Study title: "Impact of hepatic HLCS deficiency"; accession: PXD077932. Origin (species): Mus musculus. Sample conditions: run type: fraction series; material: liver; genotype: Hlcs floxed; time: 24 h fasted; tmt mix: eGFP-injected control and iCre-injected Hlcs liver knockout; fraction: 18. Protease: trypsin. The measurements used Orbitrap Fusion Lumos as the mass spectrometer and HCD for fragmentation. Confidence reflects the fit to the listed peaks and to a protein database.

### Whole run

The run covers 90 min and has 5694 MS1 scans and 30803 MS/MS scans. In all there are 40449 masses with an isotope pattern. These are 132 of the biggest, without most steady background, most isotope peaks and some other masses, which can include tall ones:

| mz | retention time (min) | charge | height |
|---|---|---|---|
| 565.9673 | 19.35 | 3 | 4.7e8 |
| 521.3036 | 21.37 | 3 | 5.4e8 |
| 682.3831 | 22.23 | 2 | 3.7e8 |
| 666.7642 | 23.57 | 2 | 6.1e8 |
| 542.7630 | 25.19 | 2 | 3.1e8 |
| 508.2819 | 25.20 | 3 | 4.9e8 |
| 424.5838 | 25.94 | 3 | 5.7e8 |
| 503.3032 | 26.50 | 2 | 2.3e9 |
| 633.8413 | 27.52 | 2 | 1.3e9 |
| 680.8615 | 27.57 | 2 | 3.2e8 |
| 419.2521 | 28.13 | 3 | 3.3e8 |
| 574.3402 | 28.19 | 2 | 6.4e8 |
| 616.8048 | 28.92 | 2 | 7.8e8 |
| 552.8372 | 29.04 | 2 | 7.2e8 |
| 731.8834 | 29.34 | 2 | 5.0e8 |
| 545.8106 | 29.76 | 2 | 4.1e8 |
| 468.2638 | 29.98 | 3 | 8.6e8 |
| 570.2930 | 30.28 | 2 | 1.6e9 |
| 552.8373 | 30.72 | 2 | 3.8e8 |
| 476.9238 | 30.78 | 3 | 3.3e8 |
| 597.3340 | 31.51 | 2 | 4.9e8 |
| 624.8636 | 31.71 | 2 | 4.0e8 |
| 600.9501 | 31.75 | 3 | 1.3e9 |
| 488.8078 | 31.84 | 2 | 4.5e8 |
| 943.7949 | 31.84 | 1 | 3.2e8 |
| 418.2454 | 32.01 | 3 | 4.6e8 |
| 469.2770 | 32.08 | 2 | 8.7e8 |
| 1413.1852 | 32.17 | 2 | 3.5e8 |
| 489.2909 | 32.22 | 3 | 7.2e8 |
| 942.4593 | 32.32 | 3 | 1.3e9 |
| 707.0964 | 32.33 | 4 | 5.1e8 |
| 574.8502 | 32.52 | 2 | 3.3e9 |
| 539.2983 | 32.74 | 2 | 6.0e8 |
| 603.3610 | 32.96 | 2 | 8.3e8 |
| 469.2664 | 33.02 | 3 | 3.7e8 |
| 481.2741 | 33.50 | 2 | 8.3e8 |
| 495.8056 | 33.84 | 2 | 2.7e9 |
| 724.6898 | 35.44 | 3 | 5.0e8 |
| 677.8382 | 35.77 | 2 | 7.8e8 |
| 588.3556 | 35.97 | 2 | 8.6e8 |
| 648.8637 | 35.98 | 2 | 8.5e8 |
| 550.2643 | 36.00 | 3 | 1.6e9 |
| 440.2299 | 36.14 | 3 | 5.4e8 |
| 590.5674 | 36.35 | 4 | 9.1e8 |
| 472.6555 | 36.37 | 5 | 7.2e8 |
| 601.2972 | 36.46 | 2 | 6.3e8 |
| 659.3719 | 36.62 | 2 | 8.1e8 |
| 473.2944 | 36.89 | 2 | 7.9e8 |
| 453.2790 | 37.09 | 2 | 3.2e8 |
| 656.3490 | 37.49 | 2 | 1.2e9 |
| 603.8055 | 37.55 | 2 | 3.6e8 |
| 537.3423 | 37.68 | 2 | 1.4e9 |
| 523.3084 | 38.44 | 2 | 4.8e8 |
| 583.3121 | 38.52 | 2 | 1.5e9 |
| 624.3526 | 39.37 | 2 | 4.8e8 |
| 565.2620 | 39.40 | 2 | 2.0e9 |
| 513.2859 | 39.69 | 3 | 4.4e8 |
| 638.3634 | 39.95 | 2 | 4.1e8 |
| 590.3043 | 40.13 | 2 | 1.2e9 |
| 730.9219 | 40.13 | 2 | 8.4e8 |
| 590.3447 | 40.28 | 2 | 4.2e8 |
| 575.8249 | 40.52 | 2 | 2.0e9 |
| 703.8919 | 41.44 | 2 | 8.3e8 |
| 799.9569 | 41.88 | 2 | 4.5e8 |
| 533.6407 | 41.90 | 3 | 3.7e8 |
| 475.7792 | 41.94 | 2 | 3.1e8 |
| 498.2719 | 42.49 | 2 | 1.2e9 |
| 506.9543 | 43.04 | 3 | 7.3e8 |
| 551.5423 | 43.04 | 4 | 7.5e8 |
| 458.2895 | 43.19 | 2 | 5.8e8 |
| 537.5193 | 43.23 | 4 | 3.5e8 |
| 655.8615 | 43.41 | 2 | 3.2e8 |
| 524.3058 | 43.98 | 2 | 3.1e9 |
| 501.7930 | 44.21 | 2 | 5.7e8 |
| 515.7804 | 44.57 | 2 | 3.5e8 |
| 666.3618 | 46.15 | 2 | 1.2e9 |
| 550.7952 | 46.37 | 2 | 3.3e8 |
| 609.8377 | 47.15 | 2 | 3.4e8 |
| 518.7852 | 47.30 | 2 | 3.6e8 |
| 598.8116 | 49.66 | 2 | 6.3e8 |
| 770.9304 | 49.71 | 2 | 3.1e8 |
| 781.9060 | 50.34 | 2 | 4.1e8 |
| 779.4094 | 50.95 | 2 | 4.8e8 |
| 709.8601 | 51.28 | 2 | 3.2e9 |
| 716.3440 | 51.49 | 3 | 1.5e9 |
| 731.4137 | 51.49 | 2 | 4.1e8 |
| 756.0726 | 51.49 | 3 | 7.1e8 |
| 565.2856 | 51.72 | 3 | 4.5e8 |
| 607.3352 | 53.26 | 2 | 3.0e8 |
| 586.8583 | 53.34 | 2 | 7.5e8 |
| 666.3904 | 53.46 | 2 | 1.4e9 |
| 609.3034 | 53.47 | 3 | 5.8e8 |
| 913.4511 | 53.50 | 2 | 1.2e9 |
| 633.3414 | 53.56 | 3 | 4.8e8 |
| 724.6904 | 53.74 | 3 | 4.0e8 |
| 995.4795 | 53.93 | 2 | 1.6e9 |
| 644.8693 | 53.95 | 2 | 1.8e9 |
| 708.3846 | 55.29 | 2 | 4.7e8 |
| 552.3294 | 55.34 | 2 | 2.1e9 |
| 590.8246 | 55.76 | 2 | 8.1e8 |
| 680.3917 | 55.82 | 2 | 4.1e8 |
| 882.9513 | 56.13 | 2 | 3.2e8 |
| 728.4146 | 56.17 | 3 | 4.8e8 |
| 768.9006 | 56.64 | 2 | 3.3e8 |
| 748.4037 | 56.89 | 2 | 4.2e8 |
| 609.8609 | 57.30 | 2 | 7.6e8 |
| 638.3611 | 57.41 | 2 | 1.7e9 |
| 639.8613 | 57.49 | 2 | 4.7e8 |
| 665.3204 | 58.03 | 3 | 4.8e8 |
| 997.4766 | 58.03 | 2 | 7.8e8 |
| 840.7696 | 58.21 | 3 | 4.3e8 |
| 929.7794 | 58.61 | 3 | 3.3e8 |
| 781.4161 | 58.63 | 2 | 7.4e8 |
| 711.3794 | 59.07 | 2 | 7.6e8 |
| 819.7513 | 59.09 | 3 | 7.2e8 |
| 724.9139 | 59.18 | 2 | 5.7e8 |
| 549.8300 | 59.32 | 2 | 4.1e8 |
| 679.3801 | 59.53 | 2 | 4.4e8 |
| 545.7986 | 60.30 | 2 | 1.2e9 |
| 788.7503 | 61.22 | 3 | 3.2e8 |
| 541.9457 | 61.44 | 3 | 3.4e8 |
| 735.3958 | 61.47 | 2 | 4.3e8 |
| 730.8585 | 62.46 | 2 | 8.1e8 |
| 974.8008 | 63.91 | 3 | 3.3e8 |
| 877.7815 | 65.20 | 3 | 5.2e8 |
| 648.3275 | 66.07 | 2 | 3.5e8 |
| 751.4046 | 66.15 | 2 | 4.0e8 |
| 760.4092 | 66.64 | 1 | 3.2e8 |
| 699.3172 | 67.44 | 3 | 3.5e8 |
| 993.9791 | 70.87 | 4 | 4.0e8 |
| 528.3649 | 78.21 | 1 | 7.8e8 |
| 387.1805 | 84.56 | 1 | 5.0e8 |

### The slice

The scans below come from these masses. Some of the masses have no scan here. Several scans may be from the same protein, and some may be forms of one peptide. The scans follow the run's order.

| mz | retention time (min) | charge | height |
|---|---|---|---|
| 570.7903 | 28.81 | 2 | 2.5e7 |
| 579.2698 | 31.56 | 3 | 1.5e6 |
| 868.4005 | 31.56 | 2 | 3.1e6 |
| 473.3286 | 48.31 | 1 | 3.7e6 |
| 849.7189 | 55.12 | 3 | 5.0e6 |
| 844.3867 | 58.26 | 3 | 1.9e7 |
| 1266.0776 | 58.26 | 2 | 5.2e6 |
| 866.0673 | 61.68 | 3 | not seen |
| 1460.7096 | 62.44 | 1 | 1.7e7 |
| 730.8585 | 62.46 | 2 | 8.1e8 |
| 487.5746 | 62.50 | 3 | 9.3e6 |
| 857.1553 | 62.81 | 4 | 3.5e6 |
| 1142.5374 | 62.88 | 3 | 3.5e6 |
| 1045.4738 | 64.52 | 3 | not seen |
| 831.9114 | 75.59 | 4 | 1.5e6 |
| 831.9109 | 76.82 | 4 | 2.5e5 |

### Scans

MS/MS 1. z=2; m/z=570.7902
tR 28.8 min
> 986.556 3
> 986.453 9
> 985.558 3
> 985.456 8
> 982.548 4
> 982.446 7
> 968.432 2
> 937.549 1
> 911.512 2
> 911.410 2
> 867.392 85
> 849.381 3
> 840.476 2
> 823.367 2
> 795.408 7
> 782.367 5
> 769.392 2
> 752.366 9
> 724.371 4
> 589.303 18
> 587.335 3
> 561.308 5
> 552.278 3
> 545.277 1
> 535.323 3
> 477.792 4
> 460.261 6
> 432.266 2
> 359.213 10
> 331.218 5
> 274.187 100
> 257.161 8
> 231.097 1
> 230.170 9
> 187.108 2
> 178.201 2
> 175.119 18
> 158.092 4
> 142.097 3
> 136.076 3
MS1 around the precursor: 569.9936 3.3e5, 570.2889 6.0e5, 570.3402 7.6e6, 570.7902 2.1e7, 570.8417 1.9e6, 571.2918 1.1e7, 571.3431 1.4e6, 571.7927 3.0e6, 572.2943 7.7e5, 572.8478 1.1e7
Likeliest peptide: (tmt)-ETEYDVR
ID confidence: 99%
Source protein: Arginase-1 (Arg1, Q61176)
Peak assignments: y1 175.119; y2 274.187; y4 552.278; y6 782.367; b1 359.213; b2 460.261; b3 589.303; b4 752.366; b5 867.392; y1-17 158.092; y2-17 257.161; b5-18 849.381; a1 331.218; a2 432.266; a3 561.308; a4 724.371; int. TE 231.097; immonium Y 136.076; cleaved tag 230.170

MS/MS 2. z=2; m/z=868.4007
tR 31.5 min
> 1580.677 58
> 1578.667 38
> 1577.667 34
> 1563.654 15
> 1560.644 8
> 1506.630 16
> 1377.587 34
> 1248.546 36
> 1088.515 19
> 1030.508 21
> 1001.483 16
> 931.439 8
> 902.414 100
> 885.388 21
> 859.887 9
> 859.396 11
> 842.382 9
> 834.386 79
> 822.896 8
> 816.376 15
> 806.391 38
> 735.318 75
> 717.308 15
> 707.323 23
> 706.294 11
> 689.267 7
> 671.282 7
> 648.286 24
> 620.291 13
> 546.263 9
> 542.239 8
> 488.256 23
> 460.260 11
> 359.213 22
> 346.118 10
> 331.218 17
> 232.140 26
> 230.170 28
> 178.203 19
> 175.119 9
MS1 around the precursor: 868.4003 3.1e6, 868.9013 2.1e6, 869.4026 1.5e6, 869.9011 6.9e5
Likeliest peptide: (tmt)-EEC(cam)SVPVC(cam)GQEGR
ID confidence: 99%
Source protein: Prothrombin (F2, P19221)
Peak assignments: y1 175.119; y2 232.140; y5 546.263; y6 706.294; y8 902.414; y9 1001.483; y10 1088.515; y11 1248.546; y12 1377.587; b1 359.213; b2 488.256; b3 648.286; b4 735.318; b5 834.386; b6 931.439; b7 1030.508; y6-17 689.267; y8-17 885.388; b4-18 717.308; b5-18 816.376; a1 331.218; a2 460.260; a3 620.291; a4 707.323; a5 806.391; prec-18(2+) 859.396; prec-17(2+) 859.887; int. C(cam)GQ 346.118; int. PVC(cam)GQ 542.239; int. PVC(cam)GQE 671.282; cleaved tag 230.170

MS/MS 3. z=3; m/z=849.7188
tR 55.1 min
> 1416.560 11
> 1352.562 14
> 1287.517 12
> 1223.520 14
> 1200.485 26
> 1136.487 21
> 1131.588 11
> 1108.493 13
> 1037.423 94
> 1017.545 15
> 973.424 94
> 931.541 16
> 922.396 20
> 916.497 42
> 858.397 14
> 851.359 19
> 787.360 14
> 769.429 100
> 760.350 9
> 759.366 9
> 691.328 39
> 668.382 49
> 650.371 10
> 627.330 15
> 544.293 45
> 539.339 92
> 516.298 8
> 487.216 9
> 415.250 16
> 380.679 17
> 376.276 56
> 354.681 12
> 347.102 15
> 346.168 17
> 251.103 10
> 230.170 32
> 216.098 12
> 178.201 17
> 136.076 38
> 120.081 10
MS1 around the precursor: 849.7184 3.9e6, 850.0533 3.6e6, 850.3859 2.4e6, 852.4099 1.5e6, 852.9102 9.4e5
Likeliest peptide: (tmt)-GQEM(ox)C(cam)ADYSENTFTEYK(tmt)
ID confidence: 99%
Source protein: Vitamin D-binding protein (Gc, P21614)
Peak assignments: y1 376.276; y2 539.339; y3 668.382; y4 769.429; y5 916.497; y6 1017.545; y7 1131.588; b2 415.250; b3 544.293; b4 691.328; b5 851.359; b6 922.396; b7 1037.423; b8 1200.485; b9 1287.517; b10 1416.560; y3-18 650.371; b4-64 627.330; b5-64 787.360; b6-64 858.397; b7-64 973.424; b8-64 1136.487; b9-64 1223.520; b10-64 1352.562; a3 516.298; int. NT 216.098; int. YS 251.103; int. C(cam)AD 347.102; immonium F 120.081; immonium Y 136.076; cleaved tag 230.170

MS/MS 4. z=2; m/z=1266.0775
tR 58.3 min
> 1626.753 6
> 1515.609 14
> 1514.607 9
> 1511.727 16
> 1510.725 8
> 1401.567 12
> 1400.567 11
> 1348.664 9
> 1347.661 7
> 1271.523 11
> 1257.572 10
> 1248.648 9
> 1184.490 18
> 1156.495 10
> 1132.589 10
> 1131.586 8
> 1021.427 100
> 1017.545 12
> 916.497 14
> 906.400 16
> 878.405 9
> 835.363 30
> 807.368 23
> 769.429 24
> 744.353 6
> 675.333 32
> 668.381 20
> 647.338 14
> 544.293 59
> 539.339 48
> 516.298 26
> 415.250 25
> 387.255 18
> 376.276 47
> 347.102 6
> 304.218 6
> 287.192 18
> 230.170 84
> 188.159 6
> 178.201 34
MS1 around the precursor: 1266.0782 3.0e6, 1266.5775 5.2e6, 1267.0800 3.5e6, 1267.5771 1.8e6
Compared with scan 3, the neutral mass is about 15.99 Da lighter. Shared peaks include scan 3's b3, y1, y2, y3, y4, y5, y6 and y7. Shifted by that mass: scan 3's b4 to 675.333, b5 to 835.363, b6 to 906.400, b7 to 1021.427, b8 to 1184.490.
Likeliest peptide: (tmt)-GQEMC(cam)ADYSENTFTEYK(tmt)
ID confidence: 99%
Source protein: Vitamin D-binding protein (Gc, P21614)
Peak assignments: y1 376.276; y2 539.339; y3 668.381; y4 769.429; y5 916.497; y6 1017.545; y7 1131.586; y9 1347.661; y10 1510.725; b1 287.192; b2 415.250; b3 544.293; b4 675.333; b5 835.363; b6 906.400; b7 1021.427; b8 1184.490; b9 1271.523; b10 1400.567; b11 1514.607; a2 387.255; a3 516.298; a4 647.338; a5 807.368; a6 878.405; a8 1156.495; prec-17(2+) 1257.572; int. C(cam)AD 347.102; cleaved tag 230.170; y7 M+1 1132.589; y9 M+1 1348.664; b10 M+1 1401.567; b11 M+1 1515.609

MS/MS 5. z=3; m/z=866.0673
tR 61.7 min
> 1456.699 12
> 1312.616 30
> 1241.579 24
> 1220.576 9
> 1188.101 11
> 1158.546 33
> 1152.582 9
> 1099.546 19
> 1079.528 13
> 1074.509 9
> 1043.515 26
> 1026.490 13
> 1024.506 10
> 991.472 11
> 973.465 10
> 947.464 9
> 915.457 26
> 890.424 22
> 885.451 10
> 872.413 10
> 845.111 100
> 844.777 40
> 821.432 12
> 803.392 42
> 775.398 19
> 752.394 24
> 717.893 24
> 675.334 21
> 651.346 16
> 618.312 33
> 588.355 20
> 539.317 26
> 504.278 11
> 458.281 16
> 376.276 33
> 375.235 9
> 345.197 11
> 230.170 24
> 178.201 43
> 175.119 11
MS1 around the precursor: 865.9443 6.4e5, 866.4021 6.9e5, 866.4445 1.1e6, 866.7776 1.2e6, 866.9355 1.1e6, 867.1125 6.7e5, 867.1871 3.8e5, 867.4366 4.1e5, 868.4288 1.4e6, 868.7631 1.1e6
Likeliest peptide: (tmt)-DLC(cam)GQSTTQAM(ox)DQYTFELSR
ID confidence: 99%
Source protein: Vitamin D-binding protein (Gc, P21614)
Peak assignments: y1 175.119; y3 375.235; y4 504.278; y5 651.346; y6 752.394; y7 915.457; y8 1043.515; y9 1158.546; b1 345.197; b2 458.281; b3 618.312; b4 675.334; b5 803.392; b6 890.424; b7 991.472; b9 1220.576; y8-17 1026.490; y10-64 1241.579; y11-64 1312.616; b6-18 872.413; b7-18 973.465; b8-18 1074.509; a5 775.398; cleaved tag 230.170

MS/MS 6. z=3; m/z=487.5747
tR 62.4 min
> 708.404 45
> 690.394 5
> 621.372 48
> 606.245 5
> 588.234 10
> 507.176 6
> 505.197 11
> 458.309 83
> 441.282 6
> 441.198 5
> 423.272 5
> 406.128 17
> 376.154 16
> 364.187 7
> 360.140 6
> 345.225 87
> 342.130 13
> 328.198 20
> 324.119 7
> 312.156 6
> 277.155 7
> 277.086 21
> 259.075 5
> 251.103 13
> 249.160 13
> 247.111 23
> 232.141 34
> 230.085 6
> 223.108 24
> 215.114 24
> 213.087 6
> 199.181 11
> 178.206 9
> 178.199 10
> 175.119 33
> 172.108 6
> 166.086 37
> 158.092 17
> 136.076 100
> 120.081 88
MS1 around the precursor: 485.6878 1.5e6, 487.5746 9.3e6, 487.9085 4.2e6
Likeliest peptide: VM(ox)EETFSYLLGR
ID confidence: 99%
Source protein: Arginase-1 (Arg1, Q61176)
Peak assignments: y1 175.119; y2 232.141; y3 345.225; y4 458.309; y5 621.372; y6 708.404; b2 247.111; b3 376.154; b4 505.197; b5 606.245; y1-17 158.092; y2-17 215.114; y3-17 328.198; y4-17 441.282; y6-18 690.394; b3-64 312.156; b4-64 441.198; b5-18 588.234; int. SY-28 223.108; int. YL-28 249.160; int. SY 251.103; int. M(ox)E-18 259.075; int. M(ox)E 277.086; int. YL 277.155; int. EET-18 342.130; int. EET 360.140; int. SYL 364.187; int. M(ox)EE 406.128; int. M(ox)EET 507.176; immonium F 120.081; immonium Y 136.076

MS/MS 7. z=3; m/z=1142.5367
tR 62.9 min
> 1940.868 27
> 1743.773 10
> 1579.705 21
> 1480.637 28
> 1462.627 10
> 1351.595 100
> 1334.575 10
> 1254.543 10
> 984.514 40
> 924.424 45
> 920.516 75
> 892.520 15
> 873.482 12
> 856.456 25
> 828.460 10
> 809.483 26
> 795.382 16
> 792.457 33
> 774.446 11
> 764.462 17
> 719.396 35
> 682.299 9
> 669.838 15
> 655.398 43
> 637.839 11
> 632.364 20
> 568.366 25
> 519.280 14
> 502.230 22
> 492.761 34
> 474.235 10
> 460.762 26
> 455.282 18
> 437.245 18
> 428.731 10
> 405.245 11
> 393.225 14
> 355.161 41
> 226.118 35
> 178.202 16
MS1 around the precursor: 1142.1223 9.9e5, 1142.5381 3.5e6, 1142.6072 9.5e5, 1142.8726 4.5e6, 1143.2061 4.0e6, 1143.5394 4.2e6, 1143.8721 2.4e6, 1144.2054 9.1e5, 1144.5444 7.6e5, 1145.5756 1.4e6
Likeliest peptide: (tmt)-M(ox)AALSHQPQEFPTYVEPTNDEIC(cam)EAFR
ID confidence: 99%
Source protein: Vitamin D-binding protein (Gc, P21614)
Peak assignments: y3 393.225; y5 682.299; y6 795.382; y7 924.424; y10 1254.543; y11 1351.595; y12 1480.637; y13 1579.705; y16 1940.868; b3 519.280; b4 632.364; b5 719.396; b6 856.456; b6(2+) 428.731; b7 984.514; b7(2+) 492.761; b10(2+) 669.838; y11-17 1334.575; y12-18 1462.627; b3-64 455.282; b4-64 568.366; b5-64 655.398; b6-64 792.457; b7-64 920.516; a6 828.460; int. QP 226.118; int. PQE 355.161; int. PQEF 502.230

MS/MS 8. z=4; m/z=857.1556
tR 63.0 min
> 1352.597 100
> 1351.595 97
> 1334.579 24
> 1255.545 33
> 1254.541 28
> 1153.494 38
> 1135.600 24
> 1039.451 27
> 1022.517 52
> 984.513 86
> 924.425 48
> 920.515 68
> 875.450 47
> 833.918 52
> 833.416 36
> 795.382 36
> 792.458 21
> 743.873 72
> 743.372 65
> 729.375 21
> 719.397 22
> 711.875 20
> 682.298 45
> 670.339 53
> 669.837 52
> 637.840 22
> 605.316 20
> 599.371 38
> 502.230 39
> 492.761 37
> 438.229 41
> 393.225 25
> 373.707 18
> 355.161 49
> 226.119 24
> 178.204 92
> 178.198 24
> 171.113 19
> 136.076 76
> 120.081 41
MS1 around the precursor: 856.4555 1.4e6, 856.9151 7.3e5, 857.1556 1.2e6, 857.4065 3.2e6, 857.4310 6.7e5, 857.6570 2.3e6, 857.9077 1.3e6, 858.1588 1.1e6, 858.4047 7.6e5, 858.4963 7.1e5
The same neutral mass as scan 7, at another charge and at about the same time. The peaks in common include that scan's b7(2+), b10(2+), y3, y5, y6, y7, y10 and y11.
Likeliest peptide: (tmt)-M(ox)AALSHQPQEFPTYVEPTNDEIC(cam)EAFR
ID confidence: 99%
Source protein: Vitamin D-binding protein (Gc, P21614)
Peak assignments: y3 393.225; y5 682.298; y6 795.382; y7 924.425; y8 1039.451; y9 1153.494; y10 1254.541; y11 1351.595; b5 719.397; b7 984.513; b7(2+) 492.761; b9(2+) 605.316; b10(2+) 669.837; b11(2+) 743.372; y11-17 1334.579; b6-64 792.458; b7-64 920.515; b13-18(2+) 833.416; int. QP 226.119; int. PQE 355.161; int. PQEF 502.230; immonium F 120.081; immonium Y 136.076; b10(2+) M+1 670.339; b11(2+) M+1 743.873; b13-18(2+) M+1 833.918; y10 M+1 1255.545; y11 M+1 1352.597

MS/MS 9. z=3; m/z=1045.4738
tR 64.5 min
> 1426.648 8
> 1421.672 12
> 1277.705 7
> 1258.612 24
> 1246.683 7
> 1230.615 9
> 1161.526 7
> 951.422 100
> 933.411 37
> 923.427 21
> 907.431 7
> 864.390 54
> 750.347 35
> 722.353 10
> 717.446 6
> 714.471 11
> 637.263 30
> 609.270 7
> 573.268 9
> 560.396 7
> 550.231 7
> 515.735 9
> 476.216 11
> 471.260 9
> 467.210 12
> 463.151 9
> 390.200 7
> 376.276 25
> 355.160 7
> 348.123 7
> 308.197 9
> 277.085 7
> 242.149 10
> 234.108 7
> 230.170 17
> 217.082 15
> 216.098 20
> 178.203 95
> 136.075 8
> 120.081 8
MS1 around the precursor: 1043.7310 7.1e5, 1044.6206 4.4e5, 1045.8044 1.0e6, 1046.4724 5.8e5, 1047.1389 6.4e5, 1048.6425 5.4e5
Likeliest peptide: (tmt)-C(cam)C(cam)SINSPPLYC(cam)SSQIDAEM(ox)IDTLQS
ID confidence: 90%
Source protein: Vitamin D-binding protein (Gc, P21614)
Peak assignments: y2 234.108; b1 390.200; b2 550.231; b3 637.263; b4 750.347; b5 864.390; b6 951.422; b9 1258.612; b10 1421.672; y2-18 216.098; y2-17 217.082; b6-18 933.411; a3 609.270; a4 722.353; a6 923.427; a9 1230.615; int. QI 242.149; int. EM(ox) 277.085; int. PPL 308.197; int. AEM(ox) 348.123; int. DAEM(ox) 463.151; int. PPLY 471.260; immonium Y 136.075; cleaved tag 230.170

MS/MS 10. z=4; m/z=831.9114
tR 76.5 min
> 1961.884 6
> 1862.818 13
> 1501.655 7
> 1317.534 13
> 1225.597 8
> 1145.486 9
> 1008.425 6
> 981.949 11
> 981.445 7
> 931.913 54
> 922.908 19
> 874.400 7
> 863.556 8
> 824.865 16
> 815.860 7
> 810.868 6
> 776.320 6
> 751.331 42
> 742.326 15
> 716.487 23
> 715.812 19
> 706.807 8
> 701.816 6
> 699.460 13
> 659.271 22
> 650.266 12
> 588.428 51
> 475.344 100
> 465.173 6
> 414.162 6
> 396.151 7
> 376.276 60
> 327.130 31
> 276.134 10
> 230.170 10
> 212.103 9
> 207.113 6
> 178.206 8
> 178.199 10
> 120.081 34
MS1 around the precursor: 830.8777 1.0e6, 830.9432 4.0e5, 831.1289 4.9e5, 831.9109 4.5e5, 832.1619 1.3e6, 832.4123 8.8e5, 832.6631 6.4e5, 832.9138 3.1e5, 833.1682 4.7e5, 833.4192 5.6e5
Likeliest peptide: ETEYDVRDHGDLAFVDVPNDSSFQIVK(tmt)
ID confidence: 99%
Source protein: Arginase-1 (Arg1, Q61176)
Peak assignments: y1 376.276; y2 475.344; y3 588.428; y4 716.487; y5 863.556; b8 1008.425; b9 1145.486; b11 1317.534; b11(2+) 659.271; b12(2+) 715.812; b13 1501.655; b13(2+) 751.331; b14(2+) 824.865; b15(2+) 874.400; b16 1862.818; b16(2+) 931.913; b17 1961.884; b17(2+) 981.445; y4-17 699.460; b11-18(2+) 650.266; b12-18(2+) 706.807; b13-18(2+) 742.326; b14-18(2+) 815.860; b16-18(2+) 922.908; int. PN 212.103; int. FQ 276.134; int. PND 327.130; int. PNDS 414.162; immonium F 120.081; cleaved tag 230.170; b17(2+) M+1 981.949

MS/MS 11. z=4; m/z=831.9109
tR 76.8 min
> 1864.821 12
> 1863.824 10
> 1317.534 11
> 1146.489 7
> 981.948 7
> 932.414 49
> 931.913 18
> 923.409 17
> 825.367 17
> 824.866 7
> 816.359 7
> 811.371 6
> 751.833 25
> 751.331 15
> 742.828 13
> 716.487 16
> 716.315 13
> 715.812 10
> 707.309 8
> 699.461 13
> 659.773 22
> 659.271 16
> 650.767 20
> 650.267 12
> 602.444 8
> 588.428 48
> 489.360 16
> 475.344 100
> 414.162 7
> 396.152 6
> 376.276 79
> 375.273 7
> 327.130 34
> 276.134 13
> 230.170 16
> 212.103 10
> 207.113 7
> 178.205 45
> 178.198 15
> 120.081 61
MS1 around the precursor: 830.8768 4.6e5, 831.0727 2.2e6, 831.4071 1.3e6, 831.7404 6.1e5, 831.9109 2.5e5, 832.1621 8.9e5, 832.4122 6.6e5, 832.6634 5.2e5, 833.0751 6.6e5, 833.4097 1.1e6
Same precursor as scan 10 and at about the same time. Recurring here: that scan's b12(2+), b13(2+), b14(2+), b16(2+), y1, y2, y3 and y4.
Likeliest peptide: ETEYDVRDHGDLAFVDVPNDSSFQIVK(tmt)
ID confidence: 90%
Source protein: Arginase-1 (Arg1, Q61176)
Peak assignments: y1 376.276; y2 475.344; y3 588.428; y4 716.487; b11 1317.534; b11(2+) 659.271; b12(2+) 715.812; b13(2+) 751.331; b14(2+) 824.866; b16(2+) 931.913; y4-17 699.461; b11-18(2+) 650.267; b14-17(2+) 816.359; int. PN 212.103; int. FQ 276.134; int. PND 327.130; int. PNDS 414.162; immonium F 120.081; cleaved tag 230.170; b11(2+) M+1 659.773; b12(2+) M+1 716.315; b13(2+) M+1 751.833

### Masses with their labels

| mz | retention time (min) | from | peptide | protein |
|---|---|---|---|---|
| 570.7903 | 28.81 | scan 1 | (tmt)-ETEYDVR | Arg1 |
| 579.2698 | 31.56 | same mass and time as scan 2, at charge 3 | (tmt)-EEC(cam)SVPVC(cam)GQEGR | F2 |
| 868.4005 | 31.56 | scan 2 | (tmt)-EEC(cam)SVPVC(cam)GQEGR | F2 |
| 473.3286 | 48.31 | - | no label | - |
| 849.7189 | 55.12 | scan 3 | (tmt)-GQEM(ox)C(cam)ADYSENTFTEYK(tmt) | Gc |
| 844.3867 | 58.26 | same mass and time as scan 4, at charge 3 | (tmt)-GQEMC(cam)ADYSENTFTEYK(tmt) | Gc |
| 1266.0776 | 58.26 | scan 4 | (tmt)-GQEMC(cam)ADYSENTFTEYK(tmt) | Gc |
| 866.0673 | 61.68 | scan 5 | (tmt)-DLC(cam)GQSTTQAM(ox)DQYTFELSR | Gc |
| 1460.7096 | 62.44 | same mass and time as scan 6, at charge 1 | VM(ox)EETFSYLLGR | Arg1 |
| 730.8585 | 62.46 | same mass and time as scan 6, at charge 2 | VM(ox)EETFSYLLGR | Arg1 |
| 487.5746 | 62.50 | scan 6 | VM(ox)EETFSYLLGR | Arg1 |
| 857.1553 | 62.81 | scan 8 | (tmt)-M(ox)AALSHQPQEFPTYVEPTNDEIC(cam)EAFR | Gc |
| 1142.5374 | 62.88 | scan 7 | (tmt)-M(ox)AALSHQPQEFPTYVEPTNDEIC(cam)EAFR | Gc |
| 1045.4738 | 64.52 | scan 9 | (tmt)-C(cam)C(cam)SINSPPLYC(cam)SSQIDAEM(ox)IDTLQS | Gc |
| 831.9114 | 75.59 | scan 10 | ETEYDVRDHGDLAFVDVPNDSSFQIVK(tmt) | Arg1 |
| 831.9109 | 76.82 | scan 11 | ETEYDVRDHGDLAFVDVPNDSSFQIVK(tmt) | Arg1 |

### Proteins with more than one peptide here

- Scans 1, 6, 10 and 11: 3 peptides of Arginase-1 (Arg1, Q61176). These scans cover residues 42-68 and 211-222 of its 323 residues.
- Scans 3, 4, 5, 7, 8 and 9: 4 peptides of Vitamin D-binding protein (Gc, P21614). These scans cover residues 123-149, 333-352, 403-419 and 452-476 of its 476 residues.